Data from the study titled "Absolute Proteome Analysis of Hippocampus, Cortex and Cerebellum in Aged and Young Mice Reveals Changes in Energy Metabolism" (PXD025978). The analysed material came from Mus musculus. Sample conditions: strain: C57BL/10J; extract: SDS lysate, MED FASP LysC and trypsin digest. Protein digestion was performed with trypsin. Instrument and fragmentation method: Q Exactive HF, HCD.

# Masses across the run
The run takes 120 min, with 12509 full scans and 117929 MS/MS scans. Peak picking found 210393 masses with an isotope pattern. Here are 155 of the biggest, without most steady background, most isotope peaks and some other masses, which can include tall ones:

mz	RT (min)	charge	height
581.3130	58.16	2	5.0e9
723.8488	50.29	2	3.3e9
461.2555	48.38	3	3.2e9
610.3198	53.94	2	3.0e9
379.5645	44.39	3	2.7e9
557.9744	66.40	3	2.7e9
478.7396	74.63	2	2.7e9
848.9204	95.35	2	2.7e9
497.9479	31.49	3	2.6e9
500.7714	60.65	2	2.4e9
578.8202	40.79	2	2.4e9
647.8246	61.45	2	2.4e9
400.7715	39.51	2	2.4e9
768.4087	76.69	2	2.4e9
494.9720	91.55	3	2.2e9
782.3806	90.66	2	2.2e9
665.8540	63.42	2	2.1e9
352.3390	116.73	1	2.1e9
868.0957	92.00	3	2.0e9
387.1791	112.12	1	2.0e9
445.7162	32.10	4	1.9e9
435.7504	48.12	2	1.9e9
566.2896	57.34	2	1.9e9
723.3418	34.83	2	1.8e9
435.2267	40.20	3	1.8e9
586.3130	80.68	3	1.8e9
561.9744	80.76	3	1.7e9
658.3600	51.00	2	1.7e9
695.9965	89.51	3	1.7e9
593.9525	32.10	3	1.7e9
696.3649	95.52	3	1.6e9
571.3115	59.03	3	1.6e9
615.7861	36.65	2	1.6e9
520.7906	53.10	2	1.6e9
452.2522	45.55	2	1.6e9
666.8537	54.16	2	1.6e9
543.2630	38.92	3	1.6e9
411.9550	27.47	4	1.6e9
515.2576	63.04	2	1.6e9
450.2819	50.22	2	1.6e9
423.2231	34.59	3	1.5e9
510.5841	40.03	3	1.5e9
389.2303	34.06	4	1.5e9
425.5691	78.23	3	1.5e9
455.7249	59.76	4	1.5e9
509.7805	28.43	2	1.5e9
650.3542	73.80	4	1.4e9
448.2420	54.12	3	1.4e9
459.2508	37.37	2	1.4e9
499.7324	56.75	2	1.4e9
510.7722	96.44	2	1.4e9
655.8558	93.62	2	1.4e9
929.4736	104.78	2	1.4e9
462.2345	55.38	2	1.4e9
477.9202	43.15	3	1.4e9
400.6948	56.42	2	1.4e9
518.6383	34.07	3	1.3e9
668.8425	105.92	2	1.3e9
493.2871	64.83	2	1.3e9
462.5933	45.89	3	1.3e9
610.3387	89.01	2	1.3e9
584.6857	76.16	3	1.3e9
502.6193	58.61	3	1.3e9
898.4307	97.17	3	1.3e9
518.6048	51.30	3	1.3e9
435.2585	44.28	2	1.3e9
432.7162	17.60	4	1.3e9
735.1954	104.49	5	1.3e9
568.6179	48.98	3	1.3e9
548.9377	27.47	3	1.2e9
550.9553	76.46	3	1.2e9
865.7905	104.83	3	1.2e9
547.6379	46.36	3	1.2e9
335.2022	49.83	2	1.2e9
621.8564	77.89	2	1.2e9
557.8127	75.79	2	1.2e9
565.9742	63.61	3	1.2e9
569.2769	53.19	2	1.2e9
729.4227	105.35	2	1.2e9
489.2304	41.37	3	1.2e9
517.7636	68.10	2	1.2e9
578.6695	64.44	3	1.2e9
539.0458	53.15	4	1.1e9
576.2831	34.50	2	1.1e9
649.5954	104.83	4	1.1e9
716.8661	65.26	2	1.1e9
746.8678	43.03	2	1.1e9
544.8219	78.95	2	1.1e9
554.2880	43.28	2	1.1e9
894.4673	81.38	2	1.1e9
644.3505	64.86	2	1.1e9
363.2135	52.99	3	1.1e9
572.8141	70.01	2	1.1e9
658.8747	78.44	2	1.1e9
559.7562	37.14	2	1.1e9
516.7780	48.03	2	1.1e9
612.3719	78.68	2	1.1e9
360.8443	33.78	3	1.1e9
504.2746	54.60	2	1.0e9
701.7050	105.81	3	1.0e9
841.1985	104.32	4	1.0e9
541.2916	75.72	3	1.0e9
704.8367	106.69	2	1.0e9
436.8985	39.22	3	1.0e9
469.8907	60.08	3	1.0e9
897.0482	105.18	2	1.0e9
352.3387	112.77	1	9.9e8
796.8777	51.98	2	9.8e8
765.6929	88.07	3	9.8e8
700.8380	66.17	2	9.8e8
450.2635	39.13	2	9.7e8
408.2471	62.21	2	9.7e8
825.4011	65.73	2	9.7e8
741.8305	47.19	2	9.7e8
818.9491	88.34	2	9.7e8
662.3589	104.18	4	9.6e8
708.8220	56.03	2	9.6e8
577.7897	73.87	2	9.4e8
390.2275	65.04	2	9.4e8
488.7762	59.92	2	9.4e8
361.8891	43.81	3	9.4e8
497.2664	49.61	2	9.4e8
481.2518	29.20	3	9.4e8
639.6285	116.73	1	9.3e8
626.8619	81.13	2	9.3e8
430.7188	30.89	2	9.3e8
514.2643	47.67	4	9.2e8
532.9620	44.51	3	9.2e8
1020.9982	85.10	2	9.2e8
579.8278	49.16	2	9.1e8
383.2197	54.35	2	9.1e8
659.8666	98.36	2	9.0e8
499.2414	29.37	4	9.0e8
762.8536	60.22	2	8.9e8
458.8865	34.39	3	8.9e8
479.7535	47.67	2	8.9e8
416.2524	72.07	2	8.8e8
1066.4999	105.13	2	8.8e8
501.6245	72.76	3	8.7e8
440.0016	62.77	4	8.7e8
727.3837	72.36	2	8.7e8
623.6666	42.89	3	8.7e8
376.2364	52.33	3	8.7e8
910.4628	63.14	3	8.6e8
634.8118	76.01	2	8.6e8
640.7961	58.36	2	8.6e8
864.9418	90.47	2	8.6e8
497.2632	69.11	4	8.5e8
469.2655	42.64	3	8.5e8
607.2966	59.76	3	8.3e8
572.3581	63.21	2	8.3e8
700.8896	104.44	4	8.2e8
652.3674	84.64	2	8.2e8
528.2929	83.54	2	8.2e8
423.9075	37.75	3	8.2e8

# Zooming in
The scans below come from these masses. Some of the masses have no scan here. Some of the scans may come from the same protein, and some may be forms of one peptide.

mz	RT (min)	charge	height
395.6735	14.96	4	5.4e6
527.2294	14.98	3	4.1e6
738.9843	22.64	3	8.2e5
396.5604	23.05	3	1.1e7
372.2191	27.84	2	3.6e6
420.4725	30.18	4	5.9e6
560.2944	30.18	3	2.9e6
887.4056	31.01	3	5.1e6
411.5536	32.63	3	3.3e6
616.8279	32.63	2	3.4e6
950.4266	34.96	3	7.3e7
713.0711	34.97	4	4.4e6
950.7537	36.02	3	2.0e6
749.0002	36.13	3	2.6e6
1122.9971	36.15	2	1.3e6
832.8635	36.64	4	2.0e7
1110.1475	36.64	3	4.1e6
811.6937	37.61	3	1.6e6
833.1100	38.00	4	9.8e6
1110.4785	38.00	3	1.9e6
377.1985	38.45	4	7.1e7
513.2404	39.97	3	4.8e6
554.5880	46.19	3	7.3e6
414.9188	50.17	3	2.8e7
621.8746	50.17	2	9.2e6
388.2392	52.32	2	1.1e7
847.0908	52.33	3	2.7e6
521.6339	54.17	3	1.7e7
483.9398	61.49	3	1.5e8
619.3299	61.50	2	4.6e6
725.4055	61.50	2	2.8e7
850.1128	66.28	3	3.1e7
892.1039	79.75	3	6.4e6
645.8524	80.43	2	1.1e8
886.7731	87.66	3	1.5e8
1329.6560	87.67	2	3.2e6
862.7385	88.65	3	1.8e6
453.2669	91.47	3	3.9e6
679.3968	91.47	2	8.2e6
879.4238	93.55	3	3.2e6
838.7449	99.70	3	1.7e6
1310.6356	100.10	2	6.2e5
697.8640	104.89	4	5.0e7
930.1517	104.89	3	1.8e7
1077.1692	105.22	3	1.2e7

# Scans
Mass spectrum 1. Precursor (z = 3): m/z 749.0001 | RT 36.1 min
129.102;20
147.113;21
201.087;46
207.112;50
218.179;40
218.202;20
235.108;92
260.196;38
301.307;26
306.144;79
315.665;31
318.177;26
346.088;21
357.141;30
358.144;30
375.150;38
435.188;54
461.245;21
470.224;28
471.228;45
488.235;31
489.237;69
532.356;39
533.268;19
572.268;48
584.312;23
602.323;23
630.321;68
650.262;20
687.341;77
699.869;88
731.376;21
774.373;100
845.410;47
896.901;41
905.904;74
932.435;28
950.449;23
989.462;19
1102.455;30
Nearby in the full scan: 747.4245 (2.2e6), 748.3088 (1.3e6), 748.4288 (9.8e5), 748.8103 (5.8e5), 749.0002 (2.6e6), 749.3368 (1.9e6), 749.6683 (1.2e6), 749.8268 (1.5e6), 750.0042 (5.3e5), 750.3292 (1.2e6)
Fragment annotation: 147.113 y1, 318.177 y4, 533.268 y7, 630.321 y8, 315.665 y8++, 687.341 y9, 774.373 y10, 845.410 y11, 932.435 y12, 989.462 y13, 572.268 y15++, 905.904 y26++, 235.108 b2, 306.144 b3, 435.188 b4, 1102.455 b15, 129.102 y1-H2O, 896.901 y26-H2O++, 207.112 a2, 201.087 internal-AE
Candidate: SFAEPGGGGGGGGGGPGGSASGPGGTGGGK (high, 90%)
From: Glycogen synthase kinase-3 alpha (Gsk3a, Q2NL51)

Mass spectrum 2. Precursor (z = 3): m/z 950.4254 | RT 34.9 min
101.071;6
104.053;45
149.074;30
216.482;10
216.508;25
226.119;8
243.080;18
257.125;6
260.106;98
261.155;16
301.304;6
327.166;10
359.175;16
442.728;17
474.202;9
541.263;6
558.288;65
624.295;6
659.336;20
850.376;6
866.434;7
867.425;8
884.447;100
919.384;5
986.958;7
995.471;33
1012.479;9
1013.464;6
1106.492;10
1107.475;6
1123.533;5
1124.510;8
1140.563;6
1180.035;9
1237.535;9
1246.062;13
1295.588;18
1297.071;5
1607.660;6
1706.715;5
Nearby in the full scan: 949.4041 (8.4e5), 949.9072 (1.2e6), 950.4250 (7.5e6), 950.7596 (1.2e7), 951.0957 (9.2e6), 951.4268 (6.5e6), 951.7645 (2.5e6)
Fragment annotation: 261.155 y2, 558.288 y5, 659.336 y6, 884.447 y8, 442.728 y8++, 1140.563 y10, 995.471 y17++, 1124.510 y19++, 1246.062 y21++, 1295.588 y22++, 260.106 b2, 359.175 b3, 474.202 b4, 919.384 b15++, 541.263 y5-NH3, 866.434 y8-H2O, 867.425 y8-NH3, 1123.533 y10-NH3, 986.958 y17-NH3++, 1180.035 y20-NH3++, 1237.535 y21-NH3++, 243.080 b2-NH3, 226.119 internal-QP, 257.125 internal-QQ, 327.166 internal-PQT, 624.295 internal-PQTPAE, 101.071 Q immonium, 104.053 M immonium
Candidate: MQVDQEEPHTEEQQQQPQTPAENK (high, 90%)
From: Heat shock 70 kDa protein 4 (Hspa4, Q61316)

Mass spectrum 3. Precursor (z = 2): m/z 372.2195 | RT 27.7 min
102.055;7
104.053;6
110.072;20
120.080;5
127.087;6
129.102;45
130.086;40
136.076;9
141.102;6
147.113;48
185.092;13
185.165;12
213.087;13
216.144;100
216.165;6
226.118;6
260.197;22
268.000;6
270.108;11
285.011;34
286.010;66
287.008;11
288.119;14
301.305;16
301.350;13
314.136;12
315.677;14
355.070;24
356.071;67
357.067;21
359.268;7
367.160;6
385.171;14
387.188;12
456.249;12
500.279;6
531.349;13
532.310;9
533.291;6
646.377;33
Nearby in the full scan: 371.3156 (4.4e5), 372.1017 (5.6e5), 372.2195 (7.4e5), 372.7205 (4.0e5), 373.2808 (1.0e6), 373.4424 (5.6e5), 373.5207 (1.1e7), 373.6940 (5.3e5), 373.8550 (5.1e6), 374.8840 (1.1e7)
Fragment annotation: 147.113 y1, 260.197 y2, 359.268 y3, 531.349 y5, 646.377 y6, 213.087 b2, 314.136 b3, 385.171 b4, 129.102 y1-H2O, 130.086 y1-NH3, 367.160 b4-H2O, 185.092 a2, 270.108 internal-DTA-H2O, 288.119 internal-DTA, 387.188 internal-DTAV
Candidate: PDTAVLK (very high, 99%)
From: Glycogen synthase kinase-3 alpha (Gsk3a, Q2NL51) (or a close relative)

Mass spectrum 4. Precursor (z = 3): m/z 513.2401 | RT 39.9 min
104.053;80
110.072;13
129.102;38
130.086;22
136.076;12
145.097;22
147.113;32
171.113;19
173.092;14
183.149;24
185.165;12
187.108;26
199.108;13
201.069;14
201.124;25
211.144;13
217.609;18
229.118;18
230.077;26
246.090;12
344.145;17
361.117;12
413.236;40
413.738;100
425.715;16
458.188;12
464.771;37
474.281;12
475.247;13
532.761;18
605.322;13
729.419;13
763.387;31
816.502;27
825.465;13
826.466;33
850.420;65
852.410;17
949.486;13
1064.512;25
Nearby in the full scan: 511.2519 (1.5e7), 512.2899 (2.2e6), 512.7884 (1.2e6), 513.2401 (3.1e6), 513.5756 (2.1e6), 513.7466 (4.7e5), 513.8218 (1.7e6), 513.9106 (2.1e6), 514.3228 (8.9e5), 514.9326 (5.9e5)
Fragment annotation: 147.113 y1, 474.281 y4, 605.322 y5, 763.387 y7, 850.420 y8, 425.715 y8++, 949.486 y9, 475.247 y9++, 1064.512 y10, 532.761 y10++, 246.090 b2, 361.117 b3, 129.102 y1-H2O, 130.086 y1-NH3, 187.108 y2-NH3, 344.145 internal-DID, 458.188 internal-NDID, 104.053 M immonium
Candidate: MNDIDVSGTMNRGK (very high, 99%)
From: Heat shock 70 kDa protein 4 (Hspa4, Q61316)

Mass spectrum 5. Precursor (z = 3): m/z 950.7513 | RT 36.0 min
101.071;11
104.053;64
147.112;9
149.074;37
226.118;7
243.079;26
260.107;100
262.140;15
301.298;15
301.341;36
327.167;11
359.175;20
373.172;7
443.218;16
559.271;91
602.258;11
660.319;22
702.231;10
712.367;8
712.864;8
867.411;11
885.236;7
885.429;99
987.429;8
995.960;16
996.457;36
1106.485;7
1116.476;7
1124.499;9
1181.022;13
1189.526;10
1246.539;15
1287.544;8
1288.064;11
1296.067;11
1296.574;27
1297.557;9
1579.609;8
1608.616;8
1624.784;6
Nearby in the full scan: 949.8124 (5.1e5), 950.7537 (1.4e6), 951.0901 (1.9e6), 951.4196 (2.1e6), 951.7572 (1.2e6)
Against scan 2, the neutral mass is about 0.98 Da heavier. Recurring here: scan 2's b2 and b3. Shifted by that mass, divided by the ion's charge: that scan's y2 to 262.140, y5 to 559.271, y6 to 660.319, y8 to 885.429, y8++ to 443.218.
Fragment annotation: 147.112 y1, 262.140 y2, 559.271 y5, 660.319 y6, 885.429 y8, 443.218 y8++, 995.960 y17++, 1246.539 y21++, 1296.067 y22++, 260.107 b2, 359.175 b3, 602.258 b5, 373.172 y3-H2O, 867.411 y8-H2O, 996.457 y9-NH3, 987.429 y17-NH3++, 1116.476 y19-NH3++, 1287.544 y22-NH3++, 243.079 b2-NH3, 226.118 internal-QP, 327.167 internal-PQT, 101.071 Q immonium, 104.053 M immonium, 1296.574 y22++ isotope
Candidate: MQVDQEEPHTEEQQQQPQTPAEN[Deamidated]K (high, 90%)
From: Heat shock 70 kDa protein 4 (Hspa4, Q61316)

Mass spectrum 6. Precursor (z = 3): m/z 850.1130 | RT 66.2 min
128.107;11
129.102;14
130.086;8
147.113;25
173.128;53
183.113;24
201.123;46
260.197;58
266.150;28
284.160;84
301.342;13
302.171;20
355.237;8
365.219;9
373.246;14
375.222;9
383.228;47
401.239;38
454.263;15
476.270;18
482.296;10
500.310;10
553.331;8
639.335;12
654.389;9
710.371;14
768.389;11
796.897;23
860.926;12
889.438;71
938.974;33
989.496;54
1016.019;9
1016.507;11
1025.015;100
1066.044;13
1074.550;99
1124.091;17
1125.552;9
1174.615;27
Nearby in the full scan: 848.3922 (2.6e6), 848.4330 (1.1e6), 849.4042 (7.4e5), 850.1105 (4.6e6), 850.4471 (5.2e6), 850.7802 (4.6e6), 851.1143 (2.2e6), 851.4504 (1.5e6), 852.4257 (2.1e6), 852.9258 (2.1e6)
Fragment annotation: 147.113 y1, 260.197 y2, 375.222 y3, 476.270 y4, 639.335 y5, 710.371 y6, 768.389 y13++, 796.897 y14++, 860.926 y15++, 889.438 y16++, 938.974 y17++, 989.496 y18++, 1025.015 y19++, 1074.550 y20++, 1124.091 y21++, 1174.615 y22++, 201.123 b2, 302.171 b3, 401.239 b4, 500.310 b5, 129.102 y1-H2O, 130.086 y1-NH3, 1016.019 y19-H2O++, 1016.507 y19-NH3++, 1066.044 y20-NH3++, 183.113 b2-H2O, 284.160 b3-H2O, 383.228 b4-H2O, 482.296 b5-H2O, 553.331 b6-H2O, 173.128 a2, 373.246 a4
Candidate: VTTVVATVGQGPERSQEVAYTDIK (very high, 99%)
From: Glycogen synthase kinase-3 alpha (Gsk3a, Q2NL51)

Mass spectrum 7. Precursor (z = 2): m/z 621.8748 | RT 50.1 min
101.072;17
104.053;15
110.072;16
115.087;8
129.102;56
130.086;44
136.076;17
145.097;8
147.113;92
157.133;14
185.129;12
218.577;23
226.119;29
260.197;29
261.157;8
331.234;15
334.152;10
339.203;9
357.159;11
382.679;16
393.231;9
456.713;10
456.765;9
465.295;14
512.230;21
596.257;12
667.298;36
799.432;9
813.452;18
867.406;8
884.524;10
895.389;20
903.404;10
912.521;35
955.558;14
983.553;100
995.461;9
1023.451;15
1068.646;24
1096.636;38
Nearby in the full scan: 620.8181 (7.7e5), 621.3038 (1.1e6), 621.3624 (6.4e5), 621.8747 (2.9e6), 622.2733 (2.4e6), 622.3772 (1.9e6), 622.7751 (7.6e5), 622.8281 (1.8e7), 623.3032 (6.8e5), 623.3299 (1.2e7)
Fragment annotation: 147.113 y1, 260.197 y2, 331.234 y3, 465.295 y8++, 185.129 b2, 813.452 b7, 912.521 b8, 456.765 b8++, 983.553 b9, 1096.636 b10, 129.102 y1-H2O, 130.086 y1-NH3, 157.133 a2, 884.524 a8, 955.558 a9, 1068.646 a10
Candidate: LAETRELVAIK (very high, 99%)
From: Glycogen synthase kinase-3 alpha (Gsk3a, Q2NL51)

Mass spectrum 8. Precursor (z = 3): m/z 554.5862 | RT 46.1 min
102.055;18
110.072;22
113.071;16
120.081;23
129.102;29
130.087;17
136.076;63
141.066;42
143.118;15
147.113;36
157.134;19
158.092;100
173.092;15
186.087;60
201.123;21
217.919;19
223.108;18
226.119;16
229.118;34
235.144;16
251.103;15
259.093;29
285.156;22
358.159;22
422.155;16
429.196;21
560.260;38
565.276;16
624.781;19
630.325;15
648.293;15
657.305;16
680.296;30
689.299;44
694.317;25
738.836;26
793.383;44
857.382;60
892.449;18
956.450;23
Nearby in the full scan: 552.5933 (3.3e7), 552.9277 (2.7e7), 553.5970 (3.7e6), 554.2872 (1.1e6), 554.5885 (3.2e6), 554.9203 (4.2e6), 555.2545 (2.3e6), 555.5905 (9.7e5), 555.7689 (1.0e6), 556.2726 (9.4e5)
Fragment annotation: 147.113 y1, 565.276 y4, 694.317 y5, 857.382 y6, 429.196 y6++, 956.450 y7, 560.260 y8++, 624.781 y9++, 689.299 y10++, 738.836 y11++, 186.087 b2, 285.156 b3, 129.102 y1-H2O, 130.087 y1-NH3, 793.383 y6-CH4SO, 892.449 y7-CH4SO, 657.305 y10-CH4SO++, 680.296 y10-H2O++, 158.092 a2, 201.123 internal-VE-CO, 229.118 internal-VE, 259.093 internal-EE, 358.159 internal-VEE, 422.155 internal-EEY, 102.055 E immonium, 136.076 Y immonium
Candidate: NAVEEYVYEM[Oxidation]RDK (very high, 99%)
From: Heat shock 70 kDa protein 4 (Hspa4, Q61316)

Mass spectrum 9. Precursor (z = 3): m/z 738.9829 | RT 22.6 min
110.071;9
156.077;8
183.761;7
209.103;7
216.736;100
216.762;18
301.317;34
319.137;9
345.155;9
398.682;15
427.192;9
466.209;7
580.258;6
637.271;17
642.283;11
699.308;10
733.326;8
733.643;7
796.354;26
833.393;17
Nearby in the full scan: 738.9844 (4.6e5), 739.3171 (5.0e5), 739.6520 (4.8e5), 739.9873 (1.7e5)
Fragment annotation: 156.077 y1, 427.192 y4, 642.283 y6, 699.308 y7, 796.354 y8, 398.682 y8++, 209.103 b2, 466.209 b4, 580.258 b5, 637.271 b6, 319.137 b6++, 833.393 b8, 110.071 H immonium
Candidate: HAEQNGPVDGQGDNPGSQAAEH (high, 90%)
From: Heat shock 70 kDa protein 4 (Hspa4, Q61316)

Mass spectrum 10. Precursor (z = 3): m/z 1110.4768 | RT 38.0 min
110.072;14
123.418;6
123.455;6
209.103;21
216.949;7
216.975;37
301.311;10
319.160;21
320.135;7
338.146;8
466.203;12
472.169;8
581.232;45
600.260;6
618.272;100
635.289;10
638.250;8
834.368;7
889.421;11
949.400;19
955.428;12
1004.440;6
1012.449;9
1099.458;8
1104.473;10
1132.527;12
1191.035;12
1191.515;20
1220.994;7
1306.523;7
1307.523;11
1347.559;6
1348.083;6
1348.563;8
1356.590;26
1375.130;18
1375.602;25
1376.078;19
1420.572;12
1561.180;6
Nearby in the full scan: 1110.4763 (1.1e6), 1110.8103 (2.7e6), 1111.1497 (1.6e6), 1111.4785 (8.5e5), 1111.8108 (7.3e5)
Fragment annotation: 319.160 y3, 618.272 y6, 889.421 y9, 1004.440 y10, 1132.527 y12, 635.289 y13++, 955.428 y20++, 1012.449 y21++, 1561.180 y32++, 209.103 b2, 338.146 b3, 466.203 b4, 581.232 b5, 638.250 b6, 834.368 b8, 949.400 b9, 1191.515 b12, 1306.523 b13, 1420.572 b14, 1099.458 b22++, 1220.994 b25++, 1356.590 b28++, 600.260 y6-H2O, 320.135 b3-H2O, 1347.559 b28-H2O++, 1348.083 b28-NH3++, 1104.473 p-H2O+++, 472.169 internal-PSDGD, 110.072 H immonium, 1307.523 b13 isotope
Candidate: HAEQN[Deamidated]GPVDGQGDNPGSQAAEHGADTAVPSDGDK (high, 90%)
From: Heat shock 70 kDa protein 4 (Hspa4, Q61316)

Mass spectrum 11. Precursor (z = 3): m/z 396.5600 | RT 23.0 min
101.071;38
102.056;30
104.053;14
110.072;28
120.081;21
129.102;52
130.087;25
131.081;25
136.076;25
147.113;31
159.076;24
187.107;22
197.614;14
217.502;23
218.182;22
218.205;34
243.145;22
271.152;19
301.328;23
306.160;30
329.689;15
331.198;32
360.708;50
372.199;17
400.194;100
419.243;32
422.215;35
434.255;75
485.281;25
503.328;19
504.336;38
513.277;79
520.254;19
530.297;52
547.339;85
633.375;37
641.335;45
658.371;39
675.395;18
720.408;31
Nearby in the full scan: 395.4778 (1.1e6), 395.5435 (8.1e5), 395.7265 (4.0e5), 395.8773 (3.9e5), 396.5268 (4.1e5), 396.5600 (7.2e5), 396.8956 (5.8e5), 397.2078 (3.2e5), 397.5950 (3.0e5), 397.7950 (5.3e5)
Fragment annotation: 147.113 y1, 434.255 y3, 547.339 y4, 675.395 y5, 271.152 b2, 400.194 b3, 513.277 b4, 641.335 b5, 129.102 y1-H2O, 130.087 y1-NH3, 658.371 y5-NH3, 329.689 y5-NH3++, 372.199 a3, 485.281 a4, 101.071 Q immonium, 102.056 E immonium, 104.053 M immonium
Candidate: NRELQIMRK (very high, 99%)
From: Glycogen synthase kinase-3 alpha (Gsk3a, Q2NL51) (or a close relative)

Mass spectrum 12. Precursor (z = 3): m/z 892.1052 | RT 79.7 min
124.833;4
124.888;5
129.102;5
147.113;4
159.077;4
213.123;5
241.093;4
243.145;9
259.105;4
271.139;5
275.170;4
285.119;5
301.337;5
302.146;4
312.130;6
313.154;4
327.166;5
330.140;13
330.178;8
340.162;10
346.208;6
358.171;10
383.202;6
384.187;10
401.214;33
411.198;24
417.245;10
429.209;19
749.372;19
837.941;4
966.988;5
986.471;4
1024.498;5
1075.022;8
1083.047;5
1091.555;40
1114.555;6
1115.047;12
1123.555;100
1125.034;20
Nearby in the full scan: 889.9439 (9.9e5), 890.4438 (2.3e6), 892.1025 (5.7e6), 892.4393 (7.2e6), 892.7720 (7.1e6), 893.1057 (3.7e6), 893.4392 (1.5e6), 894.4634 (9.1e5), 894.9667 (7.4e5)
Fragment annotation: 147.113 y1, 275.170 y2, 346.208 y3, 417.245 y4, 837.941 y15++, 966.988 y17++, 1024.498 y18++, 1075.022 y19++, 1123.555 y20++, 159.077 b2, 330.140 b5, 429.209 b6, 129.102 y1-H2O, 1091.555 y20-CH4SO++, 1114.555 y20-H2O++, 1115.047 y20-NH3++, 312.130 b5-H2O, 411.198 b6-H2O, 302.146 a5, 401.214 a6, 259.105 internal-SGGG, 271.139 internal-AAQ, 358.171 internal-QATG
Candidate: ASGGGVPTDEEQATGLEREIM[Oxidation]IAAQK (high, 90%)
From: Cytochrome c oxidase subunit 5B, mitochondrial (Cox5b, P19536)

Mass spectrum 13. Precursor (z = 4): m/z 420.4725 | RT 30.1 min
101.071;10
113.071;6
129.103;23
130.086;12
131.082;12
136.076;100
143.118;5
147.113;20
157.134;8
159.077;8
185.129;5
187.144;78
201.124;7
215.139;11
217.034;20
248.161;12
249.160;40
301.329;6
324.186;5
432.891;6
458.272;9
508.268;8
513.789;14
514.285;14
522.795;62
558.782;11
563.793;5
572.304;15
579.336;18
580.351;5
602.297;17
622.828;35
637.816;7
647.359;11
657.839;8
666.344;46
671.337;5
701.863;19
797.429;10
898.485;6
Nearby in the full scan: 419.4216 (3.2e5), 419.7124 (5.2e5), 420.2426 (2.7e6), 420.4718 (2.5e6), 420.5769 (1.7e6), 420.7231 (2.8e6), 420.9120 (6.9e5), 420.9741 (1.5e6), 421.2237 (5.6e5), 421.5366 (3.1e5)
Fragment annotation: 147.113 y1, 647.359 y5, 324.186 y5++, 572.304 y9++, 622.828 y10++, 666.344 y11++, 701.863 y12++, 129.103 y1-H2O, 130.086 y1-NH3, 563.793 y9-NH3++, 249.160 a2, 131.082 internal-AS-CO, 157.134 internal-IA-CO, 159.077 internal-AS, 185.129 internal-IA, 101.071 Q immonium, 136.076 Y immonium
Candidate: YIASTQRPDGTWRK (very high, 99%)
From: Partner of Y14 and mago (Pym1, Q8CHP5)

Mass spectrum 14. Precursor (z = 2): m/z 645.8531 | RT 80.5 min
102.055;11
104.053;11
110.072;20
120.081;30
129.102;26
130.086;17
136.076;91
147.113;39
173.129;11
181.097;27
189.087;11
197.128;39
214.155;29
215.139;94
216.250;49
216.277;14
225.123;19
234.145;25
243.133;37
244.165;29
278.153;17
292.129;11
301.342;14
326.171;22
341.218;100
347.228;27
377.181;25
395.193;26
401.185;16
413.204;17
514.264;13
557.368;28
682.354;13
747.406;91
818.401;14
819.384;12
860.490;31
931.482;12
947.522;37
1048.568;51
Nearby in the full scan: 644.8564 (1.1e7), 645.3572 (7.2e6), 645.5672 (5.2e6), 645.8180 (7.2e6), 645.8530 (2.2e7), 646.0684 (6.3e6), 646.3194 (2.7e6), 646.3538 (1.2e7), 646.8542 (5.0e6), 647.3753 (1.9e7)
Fragment annotation: 147.113 y1, 234.145 y2, 347.228 y3, 557.368 y5, 747.406 y7, 860.490 y8, 947.522 y9, 1048.568 y10, 243.133 b2, 129.102 y1-H2O, 130.086 y1-NH3, 225.123 b2-H2O, 326.171 b3-H2O, 413.204 b4-H2O, 102.055 a1, 215.139 a2, 189.087 internal-TS, 401.185 internal-ICSP
Candidate: ELTSICSPIISK (very high, 99%)
From: Heat shock 70 kDa protein 4 (Hspa4, Q61316)

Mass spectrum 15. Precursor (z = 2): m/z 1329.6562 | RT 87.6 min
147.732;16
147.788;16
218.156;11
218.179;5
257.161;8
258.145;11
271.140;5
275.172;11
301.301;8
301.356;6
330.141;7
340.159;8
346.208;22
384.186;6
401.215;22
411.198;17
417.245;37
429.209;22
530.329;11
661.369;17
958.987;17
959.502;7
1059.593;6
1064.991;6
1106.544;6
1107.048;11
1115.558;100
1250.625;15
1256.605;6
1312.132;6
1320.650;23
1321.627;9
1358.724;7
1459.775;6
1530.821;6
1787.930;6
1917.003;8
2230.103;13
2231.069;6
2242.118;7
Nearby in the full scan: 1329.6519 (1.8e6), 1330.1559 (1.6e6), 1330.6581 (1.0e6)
Against scan 12, the neutral mass is about 16.00 Da lighter. The peaks in common include scan 12's b5, b6, y2, y3 and y4. Shifted by that mass, divided by the ion's charge: that scan's y17++ to 958.987, y20++ to 1115.558.
Fragment annotation: 275.172 y2, 346.208 y3, 417.245 y4, 530.329 y5, 661.369 y6, 1059.593 y9, 1358.724 y12, 1459.775 y13, 1530.821 y14, 1787.930 y16, 958.987 y17++, 2230.103 y20, 1115.558 y20++, 1250.625 y24++, 330.141 b5, 429.209 b6, 1064.991 b21++, 1256.605 b25++, 257.161 y2-H2O, 258.145 y2-NH3, 1106.544 y20-H2O++, 1107.048 y20-NH3++, 411.198 b6-H2O, 401.215 a6, 1320.650 p-H2O++, 271.140 internal-AAQ
Candidate: ASGGGVPTDEEQATGLEREIMIAAQK (very high, 99%)
From: Cytochrome c oxidase subunit 5B, mitochondrial (Cox5b, P19536)

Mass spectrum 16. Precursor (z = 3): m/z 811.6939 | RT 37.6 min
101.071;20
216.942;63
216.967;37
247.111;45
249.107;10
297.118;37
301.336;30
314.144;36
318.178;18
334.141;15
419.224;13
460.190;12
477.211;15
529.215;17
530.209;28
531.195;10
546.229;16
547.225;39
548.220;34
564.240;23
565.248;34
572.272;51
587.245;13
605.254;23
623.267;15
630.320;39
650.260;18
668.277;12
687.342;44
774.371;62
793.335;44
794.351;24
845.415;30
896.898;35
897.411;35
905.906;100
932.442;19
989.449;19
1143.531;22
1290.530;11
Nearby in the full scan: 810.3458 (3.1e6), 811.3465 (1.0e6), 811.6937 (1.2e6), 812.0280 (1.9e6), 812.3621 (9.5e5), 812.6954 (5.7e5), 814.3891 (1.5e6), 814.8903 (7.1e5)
Compared with scan 1, this peptide measures about 188.08 Da heavier. Recurring here: that scan's y8, y9, y10, y11, y12, y13, y15++ and y26++. Shifted by that mass: that scan's b4 to 623.267 (b6 here), b15 to 1290.530 (b17 here).
Fragment annotation: 318.178 y4, 419.224 y5, 630.320 y8, 687.342 y9, 774.371 y10, 845.415 y11, 932.442 y12, 989.449 y13, 1143.531 y15, 572.272 y15++, 905.906 y26++, 623.267 b6, 1290.530 b17, 896.898 y26-H2O++, 605.254 b6-H2O
Candidate: TSSFAEPGGGGGGGGGGPGGSASGPGGTGGGK (high, 90%)
From: Glycogen synthase kinase-3 alpha (Gsk3a, Q2NL51)

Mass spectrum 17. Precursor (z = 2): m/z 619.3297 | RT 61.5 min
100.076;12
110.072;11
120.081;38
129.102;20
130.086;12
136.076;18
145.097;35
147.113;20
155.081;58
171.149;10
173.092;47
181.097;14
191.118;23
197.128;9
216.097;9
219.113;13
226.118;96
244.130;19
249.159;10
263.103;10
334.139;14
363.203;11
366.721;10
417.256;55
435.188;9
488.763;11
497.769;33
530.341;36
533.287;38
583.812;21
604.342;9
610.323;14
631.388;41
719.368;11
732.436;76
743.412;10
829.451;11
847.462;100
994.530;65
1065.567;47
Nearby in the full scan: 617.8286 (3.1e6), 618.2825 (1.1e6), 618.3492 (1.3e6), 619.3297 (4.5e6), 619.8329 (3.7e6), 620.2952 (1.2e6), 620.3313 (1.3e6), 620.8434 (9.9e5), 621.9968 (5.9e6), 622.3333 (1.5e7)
Fragment annotation: 147.113 y1, 417.256 y4, 530.341 y5, 631.388 y6, 732.436 y7, 366.721 y7++, 847.462 y8, 994.530 y9, 497.769 y9++, 1065.567 y10, 533.287 y10++, 583.812 y11++, 173.092 b2, 244.130 b3, 129.102 y1-H2O, 130.086 y1-NH3, 829.451 y8-H2O, 488.763 y9-H2O++, 155.081 b2-H2O, 226.118 b3-H2O, 145.097 a2, 610.323 p-H2O++, 191.118 internal-AF-CO, 219.113 internal-AF, 263.103 internal-FD, 334.139 internal-AFD, 435.188 internal-TAFD, 120.081 F immonium
Candidate: ATAFDTTLGGRK (very high, 99%)
From: Heat shock 70 kDa protein 4 (Hspa4, Q61316)

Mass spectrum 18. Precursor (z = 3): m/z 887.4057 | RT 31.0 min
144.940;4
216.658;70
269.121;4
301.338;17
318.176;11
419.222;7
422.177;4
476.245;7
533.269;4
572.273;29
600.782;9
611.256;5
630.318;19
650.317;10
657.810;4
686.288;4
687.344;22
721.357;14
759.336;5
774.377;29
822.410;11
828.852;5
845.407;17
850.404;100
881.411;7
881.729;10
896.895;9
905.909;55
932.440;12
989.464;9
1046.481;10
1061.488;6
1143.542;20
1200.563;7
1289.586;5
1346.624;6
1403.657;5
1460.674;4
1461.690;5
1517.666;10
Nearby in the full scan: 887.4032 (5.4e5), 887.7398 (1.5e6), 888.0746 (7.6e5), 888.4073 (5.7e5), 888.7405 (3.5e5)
Compared with scan 16, this peptide measures about 227.14 Da heavier. Recurring here: that scan's y9, y10, y11, y12, y13, y15, y15++ and y26++. Moved by the same mass: that scan's b6 to 850.404 (b8 here), b17 to 1517.666 (b19 here).
Fragment annotation: 318.176 y4, 419.222 y5, 476.245 y6, 533.269 y7, 630.318 y8, 687.344 y9, 774.377 y10, 845.407 y11, 932.440 y12, 989.464 y13, 1046.481 y14, 1143.542 y15, 572.273 y15++, 1200.563 y16, 600.782 y16++, 657.810 y18++, 905.909 y26++, 650.317 b6, 721.357 b7, 850.404 b8, 1061.488 b11, 1289.586 b15, 1346.624 b16, 1403.657 b17, 1460.674 b18, 1517.666 b19, 759.336 b19++, 896.895 y26-H2O++, 822.410 a8, 881.411 p-H2O+++, 881.729 p-NH3+++, 1461.690 b18 isotope
Candidate: ARTSSFAEPGGGGGGGGGGPGGSASGPGGTGGGK (very high, 99%)
From: Glycogen synthase kinase-3 alpha (Gsk3a, Q2NL51)

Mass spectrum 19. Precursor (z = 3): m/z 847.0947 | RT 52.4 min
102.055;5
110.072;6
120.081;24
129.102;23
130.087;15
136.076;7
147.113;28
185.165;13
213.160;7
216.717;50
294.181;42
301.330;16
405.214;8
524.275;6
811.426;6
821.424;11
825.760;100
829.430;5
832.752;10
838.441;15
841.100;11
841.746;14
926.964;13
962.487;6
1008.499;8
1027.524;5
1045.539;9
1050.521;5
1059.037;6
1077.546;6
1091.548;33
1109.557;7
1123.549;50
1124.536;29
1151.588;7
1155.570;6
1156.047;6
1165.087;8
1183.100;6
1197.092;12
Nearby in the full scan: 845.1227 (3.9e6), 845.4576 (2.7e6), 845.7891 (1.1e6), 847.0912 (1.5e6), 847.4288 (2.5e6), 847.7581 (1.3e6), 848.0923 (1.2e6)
Fragment annotation: 147.113 y1, 294.181 y2, 524.275 y4, 213.160 b2, 821.424 b14++, 926.964 b16++, 1008.499 b17++, 1059.037 b18++, 1123.549 b19++, 1197.092 b20++, 129.102 y1-H2O, 130.087 y1-NH3, 405.214 y3-H2O, 1050.521 b18-NH3++, 185.165 a2, 825.760 p-CH4SO+++, 841.100 p-H2O+++, 102.055 E immonium, 120.081 F immonium, 136.076 Y immonium
Candidate: VLGTPTREQIREM[Oxidation]NPNYTEFK (high, 90%)
From: Glycogen synthase kinase-3 alpha (Gsk3a, Q2NL51) (or a close relative)

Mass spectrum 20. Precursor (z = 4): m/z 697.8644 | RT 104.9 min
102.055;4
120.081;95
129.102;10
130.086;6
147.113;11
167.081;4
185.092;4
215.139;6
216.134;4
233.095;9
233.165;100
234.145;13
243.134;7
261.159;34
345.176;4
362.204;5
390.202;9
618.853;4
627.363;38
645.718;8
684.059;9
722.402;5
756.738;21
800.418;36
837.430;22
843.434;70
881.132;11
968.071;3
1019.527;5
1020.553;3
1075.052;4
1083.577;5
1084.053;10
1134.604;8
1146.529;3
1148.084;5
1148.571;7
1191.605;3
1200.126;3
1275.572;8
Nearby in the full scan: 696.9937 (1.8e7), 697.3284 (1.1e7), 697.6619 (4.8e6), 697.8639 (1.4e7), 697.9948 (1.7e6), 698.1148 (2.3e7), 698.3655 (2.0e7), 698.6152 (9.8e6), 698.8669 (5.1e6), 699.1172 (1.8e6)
Fragment annotation: 147.113 y1, 234.145 y2, 362.204 y3, 627.363 y11++, 968.071 y17++, 645.718 y17+++, 684.059 y18+++, 722.402 y19+++, 1134.604 y20++, 756.738 y20+++, 1200.126 y21++, 800.418 y21+++, 843.434 y22+++, 881.132 y23+++, 261.159 b2, 390.202 b3, 129.102 y1-H2O, 130.086 y1-NH3, 216.134 y2-H2O, 345.176 y3-NH3, 618.853 y11-NH3++, 1191.605 y21-NH3++, 1084.053 b19-H2O++, 233.165 a2, 215.139 internal-LE-CO, 243.134 internal-LE, 102.055 E immonium, 120.081 F immonium
Candidate: FLEMCDDLLARVEPPLRSVLEQSK (high, 90%)
From: Heat shock 70 kDa protein 4 (Hspa4, Q61316)

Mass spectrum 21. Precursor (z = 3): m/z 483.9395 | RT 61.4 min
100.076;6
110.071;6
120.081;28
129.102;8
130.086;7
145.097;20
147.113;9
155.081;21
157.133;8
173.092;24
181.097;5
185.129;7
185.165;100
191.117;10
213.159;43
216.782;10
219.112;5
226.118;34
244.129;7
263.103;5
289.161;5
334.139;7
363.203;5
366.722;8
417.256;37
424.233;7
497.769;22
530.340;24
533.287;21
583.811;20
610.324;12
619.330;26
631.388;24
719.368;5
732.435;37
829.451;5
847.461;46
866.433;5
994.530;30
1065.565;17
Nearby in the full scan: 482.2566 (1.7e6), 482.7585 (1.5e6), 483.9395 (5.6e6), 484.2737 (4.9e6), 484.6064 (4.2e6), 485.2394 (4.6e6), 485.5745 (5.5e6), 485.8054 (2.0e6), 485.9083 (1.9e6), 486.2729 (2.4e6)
Against scan 17, the neutral mass is about 212.15 Da heavier. The two peak together, so the shorter may have broken off the longer in the ion source. The peaks in common include scan 17's y7, y7++, y8, y9, y9++, y10, y10++ and y11++.
Fragment annotation: 147.113 y1, 417.256 y4, 530.340 y5, 631.388 y6, 732.435 y7, 366.722 y7++, 847.461 y8, 424.233 y8++, 994.530 y9, 497.769 y9++, 1065.565 y10, 533.287 y10++, 583.811 y11++, 619.330 y12++, 213.159 b2, 129.102 y1-H2O, 130.086 y1-NH3, 829.451 y8-H2O, 610.324 y12-H2O++, 185.165 a2, 145.097 internal-AT-CO, 155.081 internal-AT-H2O, 157.133 internal-LA-CO, 173.092 internal-AT, 185.129 internal-LA, 191.117 internal-AF-CO, 219.112 internal-AF, 226.118 internal-ATA-H2O, 244.129 internal-ATA, 263.103 internal-FD, 334.139 internal-AFD, 120.081 F immonium
Candidate: VLATAFDTTLGGRK (very high, 99%)
From: Heat shock 70 kDa protein 4 (Hspa4, Q61316)

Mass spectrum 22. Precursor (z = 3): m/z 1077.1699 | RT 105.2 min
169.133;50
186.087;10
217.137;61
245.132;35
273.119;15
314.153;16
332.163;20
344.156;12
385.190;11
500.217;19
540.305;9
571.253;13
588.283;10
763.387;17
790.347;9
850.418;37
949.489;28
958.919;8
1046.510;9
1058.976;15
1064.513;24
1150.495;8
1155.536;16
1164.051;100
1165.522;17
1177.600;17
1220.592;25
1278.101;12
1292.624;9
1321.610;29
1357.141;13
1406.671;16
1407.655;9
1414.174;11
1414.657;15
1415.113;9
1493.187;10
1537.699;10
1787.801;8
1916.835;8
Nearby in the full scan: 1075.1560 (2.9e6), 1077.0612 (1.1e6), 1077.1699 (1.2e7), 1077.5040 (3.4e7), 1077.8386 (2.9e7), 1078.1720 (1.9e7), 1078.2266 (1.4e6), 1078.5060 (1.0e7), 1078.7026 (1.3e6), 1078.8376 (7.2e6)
Relative to scan 4, the neutral mass is about 1691.79 Da heavier. Recurring here: scan 4's y7, y8, y9 and y10.
Fragment annotation: 763.387 y7, 850.418 y8, 949.489 y9, 1064.513 y10, 1177.600 y11, 1292.624 y12, 1406.671 y13, 1537.699 y14, 1787.801 y16, 1916.835 y17, 958.919 y17++, 1058.976 y19++, 1164.051 y21++, 1220.592 y22++, 1278.101 y23++, 1321.610 y24++, 1357.141 y25++, 1414.174 y26++, 1493.187 y28++, 245.132 b2, 332.163 b3, 588.283 b6, 790.347 b8, 1046.510 y10-H2O, 1155.536 y21-NH3++, 314.153 b3-H2O, 385.190 b4-H2O, 500.217 b5-NH3, 571.253 b6-NH3, 217.137 a2, 186.087 internal-AN, 273.119 internal-SAN, 344.156 internal-SANA, 540.305 internal-PLSIE
Candidate: LMSANASDLPLSIECFMNDIDVSGTMNRGK (very high, 99%)
From: Heat shock 70 kDa protein 4 (Hspa4, Q61316)

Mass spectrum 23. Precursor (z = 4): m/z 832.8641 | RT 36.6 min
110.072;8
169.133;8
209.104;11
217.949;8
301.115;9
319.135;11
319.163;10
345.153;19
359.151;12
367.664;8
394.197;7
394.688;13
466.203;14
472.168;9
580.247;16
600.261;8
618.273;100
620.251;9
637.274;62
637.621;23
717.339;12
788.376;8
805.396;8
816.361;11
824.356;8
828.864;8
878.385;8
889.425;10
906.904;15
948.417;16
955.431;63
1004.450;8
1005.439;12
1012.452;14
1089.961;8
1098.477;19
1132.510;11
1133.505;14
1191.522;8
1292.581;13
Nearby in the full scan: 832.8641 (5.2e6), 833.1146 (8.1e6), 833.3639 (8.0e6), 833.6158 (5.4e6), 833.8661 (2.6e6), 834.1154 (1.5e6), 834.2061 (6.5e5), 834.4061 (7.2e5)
Relative to scan 10, the neutral mass is about 0.98 Da lighter. Shared peaks include scan 10's b4, y3, y6, y9, y10, y12, y20++ and y21++. Shifted by that mass: scan 10's b5 to 580.247, b6 to 637.274, b9 to 948.417.
Fragment annotation: 319.163 y3, 618.273 y6, 717.339 y7, 788.376 y8, 394.688 y8++, 889.425 y9, 1004.450 y10, 1132.510 y12, 878.385 y18++, 906.904 y19++, 955.431 y20++, 1012.452 y21++, 1098.477 y23++, 209.104 b2, 466.203 b4, 580.247 b5, 637.274 b6, 319.135 b6++, 367.664 b7++, 948.417 b9, 1005.439 b10, 1133.505 b11, 600.261 y6-H2O, 359.151 b7-NH3++, 816.361 b8-NH3, 1089.961 b22-H2O++, 301.115 internal-DGQ, 472.168 internal-PSDGD, 110.072 H immonium
Candidate: HAEQNGPVDGQGDNPGSQAAEHGADTAVPSDGDK (very high, 99%)
From: Heat shock 70 kDa protein 4 (Hspa4, Q61316)

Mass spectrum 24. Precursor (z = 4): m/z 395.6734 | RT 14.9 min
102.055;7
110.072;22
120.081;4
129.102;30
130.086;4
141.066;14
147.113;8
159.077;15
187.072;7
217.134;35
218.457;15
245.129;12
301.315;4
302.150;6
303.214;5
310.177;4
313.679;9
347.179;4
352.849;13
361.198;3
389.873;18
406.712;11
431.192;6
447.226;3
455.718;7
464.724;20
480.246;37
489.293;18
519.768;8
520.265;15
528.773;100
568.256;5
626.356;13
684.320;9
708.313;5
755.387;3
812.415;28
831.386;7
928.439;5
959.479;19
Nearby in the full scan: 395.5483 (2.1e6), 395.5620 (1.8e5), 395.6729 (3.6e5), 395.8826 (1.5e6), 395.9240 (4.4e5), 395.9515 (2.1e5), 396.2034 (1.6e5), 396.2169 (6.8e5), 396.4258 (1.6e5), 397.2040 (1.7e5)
Fragment annotation: 147.113 y1, 310.177 y2, 708.313 y6, 187.072 b2, 129.102 y1-H2O, 130.086 y1-NH3, 159.077 a2, 102.055 E immonium, 110.072 H immonium
Candidate: GESQRCPNCGTHYK (high, 90%)
From: Cytochrome c oxidase subunit 5B, mitochondrial (Cox5b, P19536)
Likely interfering peptide: KPFGEHWRK (3+, m/z 395.55): 303.214 y2, 489.293 y3, 626.356 y4, 812.415 y6, 959.479 y7

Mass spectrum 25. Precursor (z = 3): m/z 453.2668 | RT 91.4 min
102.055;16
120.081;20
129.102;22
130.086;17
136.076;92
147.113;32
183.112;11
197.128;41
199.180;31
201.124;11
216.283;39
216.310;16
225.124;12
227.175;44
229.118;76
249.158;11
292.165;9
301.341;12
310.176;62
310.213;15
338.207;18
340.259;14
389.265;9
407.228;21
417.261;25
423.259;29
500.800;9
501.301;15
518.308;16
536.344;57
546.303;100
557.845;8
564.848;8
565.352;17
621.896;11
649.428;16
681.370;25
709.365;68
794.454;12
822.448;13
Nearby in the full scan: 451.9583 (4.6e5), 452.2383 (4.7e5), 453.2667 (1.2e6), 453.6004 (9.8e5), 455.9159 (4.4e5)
Fragment annotation: 147.113 y1, 310.176 y2, 423.259 y3, 536.344 y4, 649.428 y5, 417.261 b3, 546.303 b4, 709.365 b5, 822.448 b6, 129.102 y1-H2O, 130.086 y1-NH3, 292.165 y2-H2O, 389.265 a3, 518.308 a4, 681.370 a5, 794.454 a6, 199.180 internal-IL-CO, 227.175 internal-IL, 340.259 internal-ILL, 102.055 E immonium, 120.081 F immonium, 136.076 Y immonium
Candidate: RLFEYILLYK (very high, 99%)
From: Mammalian ependymin-related protein 1 (Epdr1, Q99M71)

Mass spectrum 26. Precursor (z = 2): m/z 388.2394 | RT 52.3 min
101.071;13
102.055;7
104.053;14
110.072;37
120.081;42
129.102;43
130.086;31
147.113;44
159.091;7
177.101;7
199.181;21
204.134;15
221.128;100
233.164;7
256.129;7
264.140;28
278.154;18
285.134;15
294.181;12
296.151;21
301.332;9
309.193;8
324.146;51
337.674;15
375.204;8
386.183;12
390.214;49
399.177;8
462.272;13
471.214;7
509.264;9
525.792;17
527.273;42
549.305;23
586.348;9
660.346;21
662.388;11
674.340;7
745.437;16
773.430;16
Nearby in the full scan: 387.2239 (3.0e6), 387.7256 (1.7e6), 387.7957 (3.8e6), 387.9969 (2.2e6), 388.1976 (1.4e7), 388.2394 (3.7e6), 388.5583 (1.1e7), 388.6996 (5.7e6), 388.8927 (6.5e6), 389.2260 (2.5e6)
Fragment annotation: 147.113 y1, 294.181 y2, 462.272 y4, 549.305 y5, 662.388 y6, 129.102 y1-H2O, 130.086 y1-NH3, 199.181 a2, 256.129 internal-SPA, 120.081 F immonium
Candidate: ILSPAFK (very high, 99%)
From: Heat shock 70 kDa protein 4 (Hspa4, Q61316) (or a close relative)

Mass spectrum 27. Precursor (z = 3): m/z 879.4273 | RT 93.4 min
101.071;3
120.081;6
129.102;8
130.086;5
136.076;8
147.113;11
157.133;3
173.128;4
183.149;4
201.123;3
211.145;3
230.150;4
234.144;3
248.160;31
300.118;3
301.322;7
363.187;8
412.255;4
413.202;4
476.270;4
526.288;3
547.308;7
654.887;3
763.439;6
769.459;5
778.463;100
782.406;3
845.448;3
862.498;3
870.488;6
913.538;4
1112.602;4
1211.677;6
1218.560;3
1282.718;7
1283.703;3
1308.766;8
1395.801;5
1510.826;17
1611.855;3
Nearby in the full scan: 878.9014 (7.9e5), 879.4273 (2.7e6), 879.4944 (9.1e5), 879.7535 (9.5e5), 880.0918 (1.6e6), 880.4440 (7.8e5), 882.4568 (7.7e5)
Fragment annotation: 147.113 y1, 234.144 y2, 763.439 y7, 862.498 y8, 1218.560 y20++, 201.123 b2, 129.102 y1-H2O, 130.086 y1-NH3, 173.128 a2, 101.071 Q immonium, 120.081 F immonium, 136.076 Y immonium
Candidate: VTYM[Oxidation]EEERNFTTEQVTAMLLSK (low, 60%)
From: Heat shock 70 kDa protein 4 (Hspa4, Q61316), if the peptide is right

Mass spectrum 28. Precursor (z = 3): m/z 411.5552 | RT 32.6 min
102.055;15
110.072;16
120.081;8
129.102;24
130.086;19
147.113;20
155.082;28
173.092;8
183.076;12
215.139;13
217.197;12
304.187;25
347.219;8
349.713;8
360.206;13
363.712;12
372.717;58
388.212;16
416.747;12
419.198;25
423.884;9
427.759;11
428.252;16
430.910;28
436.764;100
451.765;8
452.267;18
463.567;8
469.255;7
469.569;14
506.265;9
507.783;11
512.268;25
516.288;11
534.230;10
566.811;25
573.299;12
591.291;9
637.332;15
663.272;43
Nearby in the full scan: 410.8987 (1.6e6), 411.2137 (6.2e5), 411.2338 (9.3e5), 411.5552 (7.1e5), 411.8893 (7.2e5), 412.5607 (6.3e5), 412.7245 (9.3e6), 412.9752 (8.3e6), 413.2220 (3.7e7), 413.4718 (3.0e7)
Fragment annotation: 147.113 y1, 360.206 y6++, 416.747 y7++, 452.267 y8++, 129.102 y1-H2O, 130.086 y1-NH3, 507.783 y9-H2O++, 183.076 b2-H2O, 102.055 a1, 173.092 a2
Candidate: EAEALSRTLDK (high, 90%)
From: Partner of Y14 and mago (Pym1, Q8CHP5)

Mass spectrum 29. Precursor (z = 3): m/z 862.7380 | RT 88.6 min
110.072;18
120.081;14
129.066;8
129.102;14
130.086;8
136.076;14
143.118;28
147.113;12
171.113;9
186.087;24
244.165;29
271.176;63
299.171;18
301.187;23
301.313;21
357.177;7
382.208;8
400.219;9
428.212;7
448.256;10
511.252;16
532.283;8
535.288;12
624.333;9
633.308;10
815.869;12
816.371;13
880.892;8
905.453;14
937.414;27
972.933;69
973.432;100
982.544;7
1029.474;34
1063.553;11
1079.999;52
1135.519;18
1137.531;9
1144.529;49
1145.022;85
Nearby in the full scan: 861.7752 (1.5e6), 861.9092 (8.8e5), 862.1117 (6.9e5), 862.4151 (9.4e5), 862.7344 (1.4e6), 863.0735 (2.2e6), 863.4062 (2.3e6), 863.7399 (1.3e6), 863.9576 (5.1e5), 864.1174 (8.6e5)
Fragment annotation: 147.113 y1, 244.165 y2, 301.187 y3, 448.256 y4, 535.288 y5, 905.453 y9, 633.308 y12++, 815.869 y15++, 937.414 y17++, 972.933 y18++, 1029.474 y19++, 1079.999 y20++, 1144.529 y21++, 129.066 b2, 186.087 b3, 299.171 b4, 428.212 b5, 129.102 y1-H2O, 130.086 y1-NH3, 1135.519 y21-H2O++, 511.252 b6-H2O, 624.333 b7-H2O, 880.892 b17-H2O++, 271.176 a4, 400.219 a5, 143.118 internal-GI-CO, 171.113 internal-GI, 357.177 internal-GGIE, 120.081 F immonium, 136.076 Y immonium, 816.371 y15++ isotope, 973.432 y18++ isotope, 1145.022 y21++ isotope
Candidate: AGGIETIANEYSDRCTPACVSFGPK (very high, 99%)
From: Heat shock 70 kDa protein 4 (Hspa4, Q61316)

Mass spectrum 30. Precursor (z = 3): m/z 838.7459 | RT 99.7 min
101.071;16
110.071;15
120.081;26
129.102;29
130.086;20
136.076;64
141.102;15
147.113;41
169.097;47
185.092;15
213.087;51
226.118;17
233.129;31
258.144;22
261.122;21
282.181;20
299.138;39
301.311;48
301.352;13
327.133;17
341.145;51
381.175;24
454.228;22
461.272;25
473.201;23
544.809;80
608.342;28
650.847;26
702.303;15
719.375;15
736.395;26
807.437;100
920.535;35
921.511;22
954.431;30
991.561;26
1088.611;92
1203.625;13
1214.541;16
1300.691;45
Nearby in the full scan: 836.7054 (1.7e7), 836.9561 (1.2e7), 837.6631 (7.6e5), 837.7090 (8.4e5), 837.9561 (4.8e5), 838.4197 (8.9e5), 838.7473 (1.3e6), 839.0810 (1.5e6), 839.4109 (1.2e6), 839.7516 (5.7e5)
Fragment annotation: 147.113 y1, 461.272 y4, 608.342 y5, 736.395 y6, 807.437 y7, 991.561 y9, 1088.611 y10, 544.809 y10++, 1203.625 y11, 1300.691 y12, 650.847 y12++, 327.133 b2, 954.431 b8, 1214.541 b10, 129.102 y1-H2O, 130.086 y1-NH3, 258.144 y2-NH3, 719.375 y6-NH3, 299.138 a2, 141.102 internal-PA-CO, 169.097 internal-PA, 185.092 internal-SP, 213.087 internal-PD, 226.118 internal-PQ, 233.129 internal-PY-CO, 261.122 internal-PY, 282.181 internal-PAI, 341.145 internal-PQD, 381.175 internal-PDPA, 454.228 internal-PQDL, 473.201 internal-PYPD, 101.071 Q immonium, 120.081 F immonium, 136.076 Y immonium
Candidate: YYSSPQDLPYPDPAIAQFSVQK (very high, 99%)
From: Heat shock 70 kDa protein 4 (Hspa4, Q61316)

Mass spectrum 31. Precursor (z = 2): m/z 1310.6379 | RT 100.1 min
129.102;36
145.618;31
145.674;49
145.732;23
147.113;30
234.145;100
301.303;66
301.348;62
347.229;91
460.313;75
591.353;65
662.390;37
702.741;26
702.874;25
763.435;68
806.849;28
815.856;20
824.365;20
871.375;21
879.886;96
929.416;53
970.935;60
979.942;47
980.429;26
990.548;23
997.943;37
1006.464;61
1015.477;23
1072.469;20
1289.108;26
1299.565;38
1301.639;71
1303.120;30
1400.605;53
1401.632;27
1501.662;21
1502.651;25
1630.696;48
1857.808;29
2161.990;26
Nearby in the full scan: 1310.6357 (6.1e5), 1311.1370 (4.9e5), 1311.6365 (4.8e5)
Fragment annotation: 147.113 y1, 234.145 y2, 347.229 y3, 460.313 y4, 591.353 y5, 662.390 y6, 763.435 y7, 1299.565 b10, 1400.605 b11, 1501.662 b12, 1630.696 b13, 815.856 b13++, 879.886 b14++, 929.416 b15++, 979.942 b16++, 129.102 y1-H2O, 806.849 b13-H2O++, 871.375 b14-NH3++, 970.935 b16-H2O++, 1006.464 b17-H2O++, 1072.469 b18-NH3++, 1301.639 p-H2O++
Candidate: VTYMEEERNFTTEQVTAMLLSK (very high, 99%)
From: Heat shock 70 kDa protein 4 (Hspa4, Q61316)

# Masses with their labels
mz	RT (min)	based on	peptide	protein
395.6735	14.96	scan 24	GESQRCPNCGTHYK	Cox5b
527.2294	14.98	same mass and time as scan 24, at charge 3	GESQRCPNCGTHYK	Cox5b
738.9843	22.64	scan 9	HAEQNGPVDGQGDNPGSQAAEH	Hspa4
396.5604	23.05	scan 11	NRELQIMRK	Gsk3a (or a close relative)
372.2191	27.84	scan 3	PDTAVLK	Gsk3a (or a close relative)
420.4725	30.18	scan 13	YIASTQRPDGTWRK	Pym1
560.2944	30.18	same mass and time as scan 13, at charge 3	YIASTQRPDGTWRK	Pym1
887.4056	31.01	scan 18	ARTSSFAEPGGGGGGGGGGPGGSASGPGGTGGGK	Gsk3a
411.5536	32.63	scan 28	EAEALSRTLDK	Pym1
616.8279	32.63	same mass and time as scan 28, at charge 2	EAEALSRTLDK	Pym1
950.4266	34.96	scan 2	MQVDQEEPHTEEQQQQPQTPAENK	Hspa4
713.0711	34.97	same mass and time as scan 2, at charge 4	MQVDQEEPHTEEQQQQPQTPAENK	Hspa4
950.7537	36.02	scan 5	MQVDQEEPHTEEQQQQPQTPAEN[Deamidated]K	Hspa4
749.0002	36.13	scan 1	SFAEPGGGGGGGGGGPGGSASGPGGTGGGK	Gsk3a
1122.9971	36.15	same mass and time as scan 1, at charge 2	SFAEPGGGGGGGGGGPGGSASGPGGTGGGK	Gsk3a
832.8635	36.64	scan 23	HAEQNGPVDGQGDNPGSQAAEHGADTAVPSDGDK	Hspa4
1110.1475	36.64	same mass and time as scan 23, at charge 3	HAEQNGPVDGQGDNPGSQAAEHGADTAVPSDGDK	Hspa4
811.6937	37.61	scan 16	TSSFAEPGGGGGGGGGGPGGSASGPGGTGGGK	Gsk3a
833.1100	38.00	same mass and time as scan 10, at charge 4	HAEQN[Deamidated]GPVDGQGDNPGSQAAEHGADTAVPSDGDK	Hspa4
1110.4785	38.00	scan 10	HAEQN[Deamidated]GPVDGQGDNPGSQAAEHGADTAVPSDGDK	Hspa4
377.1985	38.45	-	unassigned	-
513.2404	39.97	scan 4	MNDIDVSGTMNRGK	Hspa4
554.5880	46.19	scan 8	NAVEEYVYEM[Oxidation]RDK	Hspa4
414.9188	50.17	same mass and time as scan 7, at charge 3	LAETRELVAIK	Gsk3a
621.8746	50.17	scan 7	LAETRELVAIK	Gsk3a
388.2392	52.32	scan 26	ILSPAFK	Hspa4 (or a close relative)
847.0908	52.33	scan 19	VLGTPTREQIREM[Oxidation]NPNYTEFK	Gsk3a (or a close relative)
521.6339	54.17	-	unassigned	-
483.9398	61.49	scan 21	VLATAFDTTLGGRK	Hspa4
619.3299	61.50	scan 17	ATAFDTTLGGRK	Hspa4
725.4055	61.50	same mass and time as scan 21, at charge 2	VLATAFDTTLGGRK	Hspa4
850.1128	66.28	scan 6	VTTVVATVGQGPERSQEVAYTDIK	Gsk3a
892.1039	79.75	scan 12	ASGGGVPTDEEQATGLEREIM[Oxidation]IAAQK	Cox5b
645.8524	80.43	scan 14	ELTSICSPIISK	Hspa4
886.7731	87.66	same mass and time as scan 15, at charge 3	ASGGGVPTDEEQATGLEREIMIAAQK	Cox5b
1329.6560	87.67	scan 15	ASGGGVPTDEEQATGLEREIMIAAQK	Cox5b
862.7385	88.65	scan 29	AGGIETIANEYSDRCTPACVSFGPK	Hspa4
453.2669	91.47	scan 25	RLFEYILLYK	Epdr1
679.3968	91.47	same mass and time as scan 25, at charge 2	RLFEYILLYK	Epdr1
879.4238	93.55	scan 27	VTYM[Oxidation]EEERNFTTEQVTAMLLSK (uncertain)	Hspa4, if the peptide is right
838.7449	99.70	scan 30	YYSSPQDLPYPDPAIAQFSVQK	Hspa4
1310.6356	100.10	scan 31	VTYMEEERNFTTEQVTAMLLSK	Hspa4
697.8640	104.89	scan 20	FLEMCDDLLARVEPPLRSVLEQSK	Hspa4
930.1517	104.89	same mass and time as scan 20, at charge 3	FLEMCDDLLARVEPPLRSVLEQSK	Hspa4
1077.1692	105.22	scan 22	LMSANASDLPLSIECFMNDIDVSGTMNRGK	Hspa4

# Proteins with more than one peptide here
- Scans 1, 3, 6, 7, 11, 16, 18 and 19: 8 peptides of Glycogen synthase kinase-3 alpha (Gsk3a, Q2NL51). These scans cover residues 17-50, 100-123, 138-148, 158-166, 254-260 and 335-355 of its 490 residues. 3 of the peptides could also come from a close relative.
- Scans 2, 4, 5, 8, 9, 10, 14, 17, 20, 21, 22, 23, 26, 29, 30 and 31: 14 peptides of Heat shock 70 kDa protein 4 (Hspa4, Q61316). These scans cover residues 20-44, 103-124, 222-235, 276-329, 382-388, 445-466, 522-545, 620-632, 775-786 and 800-833 of its 841 residues. 1 of the peptides could also come from a close relative. Scan 27 may belong here too.
- Scans 12, 15 and 24: 2 peptides of Cytochrome c oxidase subunit 5B, mitochondrial (Cox5b, P19536). These scans cover residues 31-56 and 107-120 of its 128 residues.
- Scans 13 and 28: 2 peptides of Partner of Y14 and mago (Pym1, Q8CHP5). These scans cover residues 15-28 and 104-114 of its 203 residues.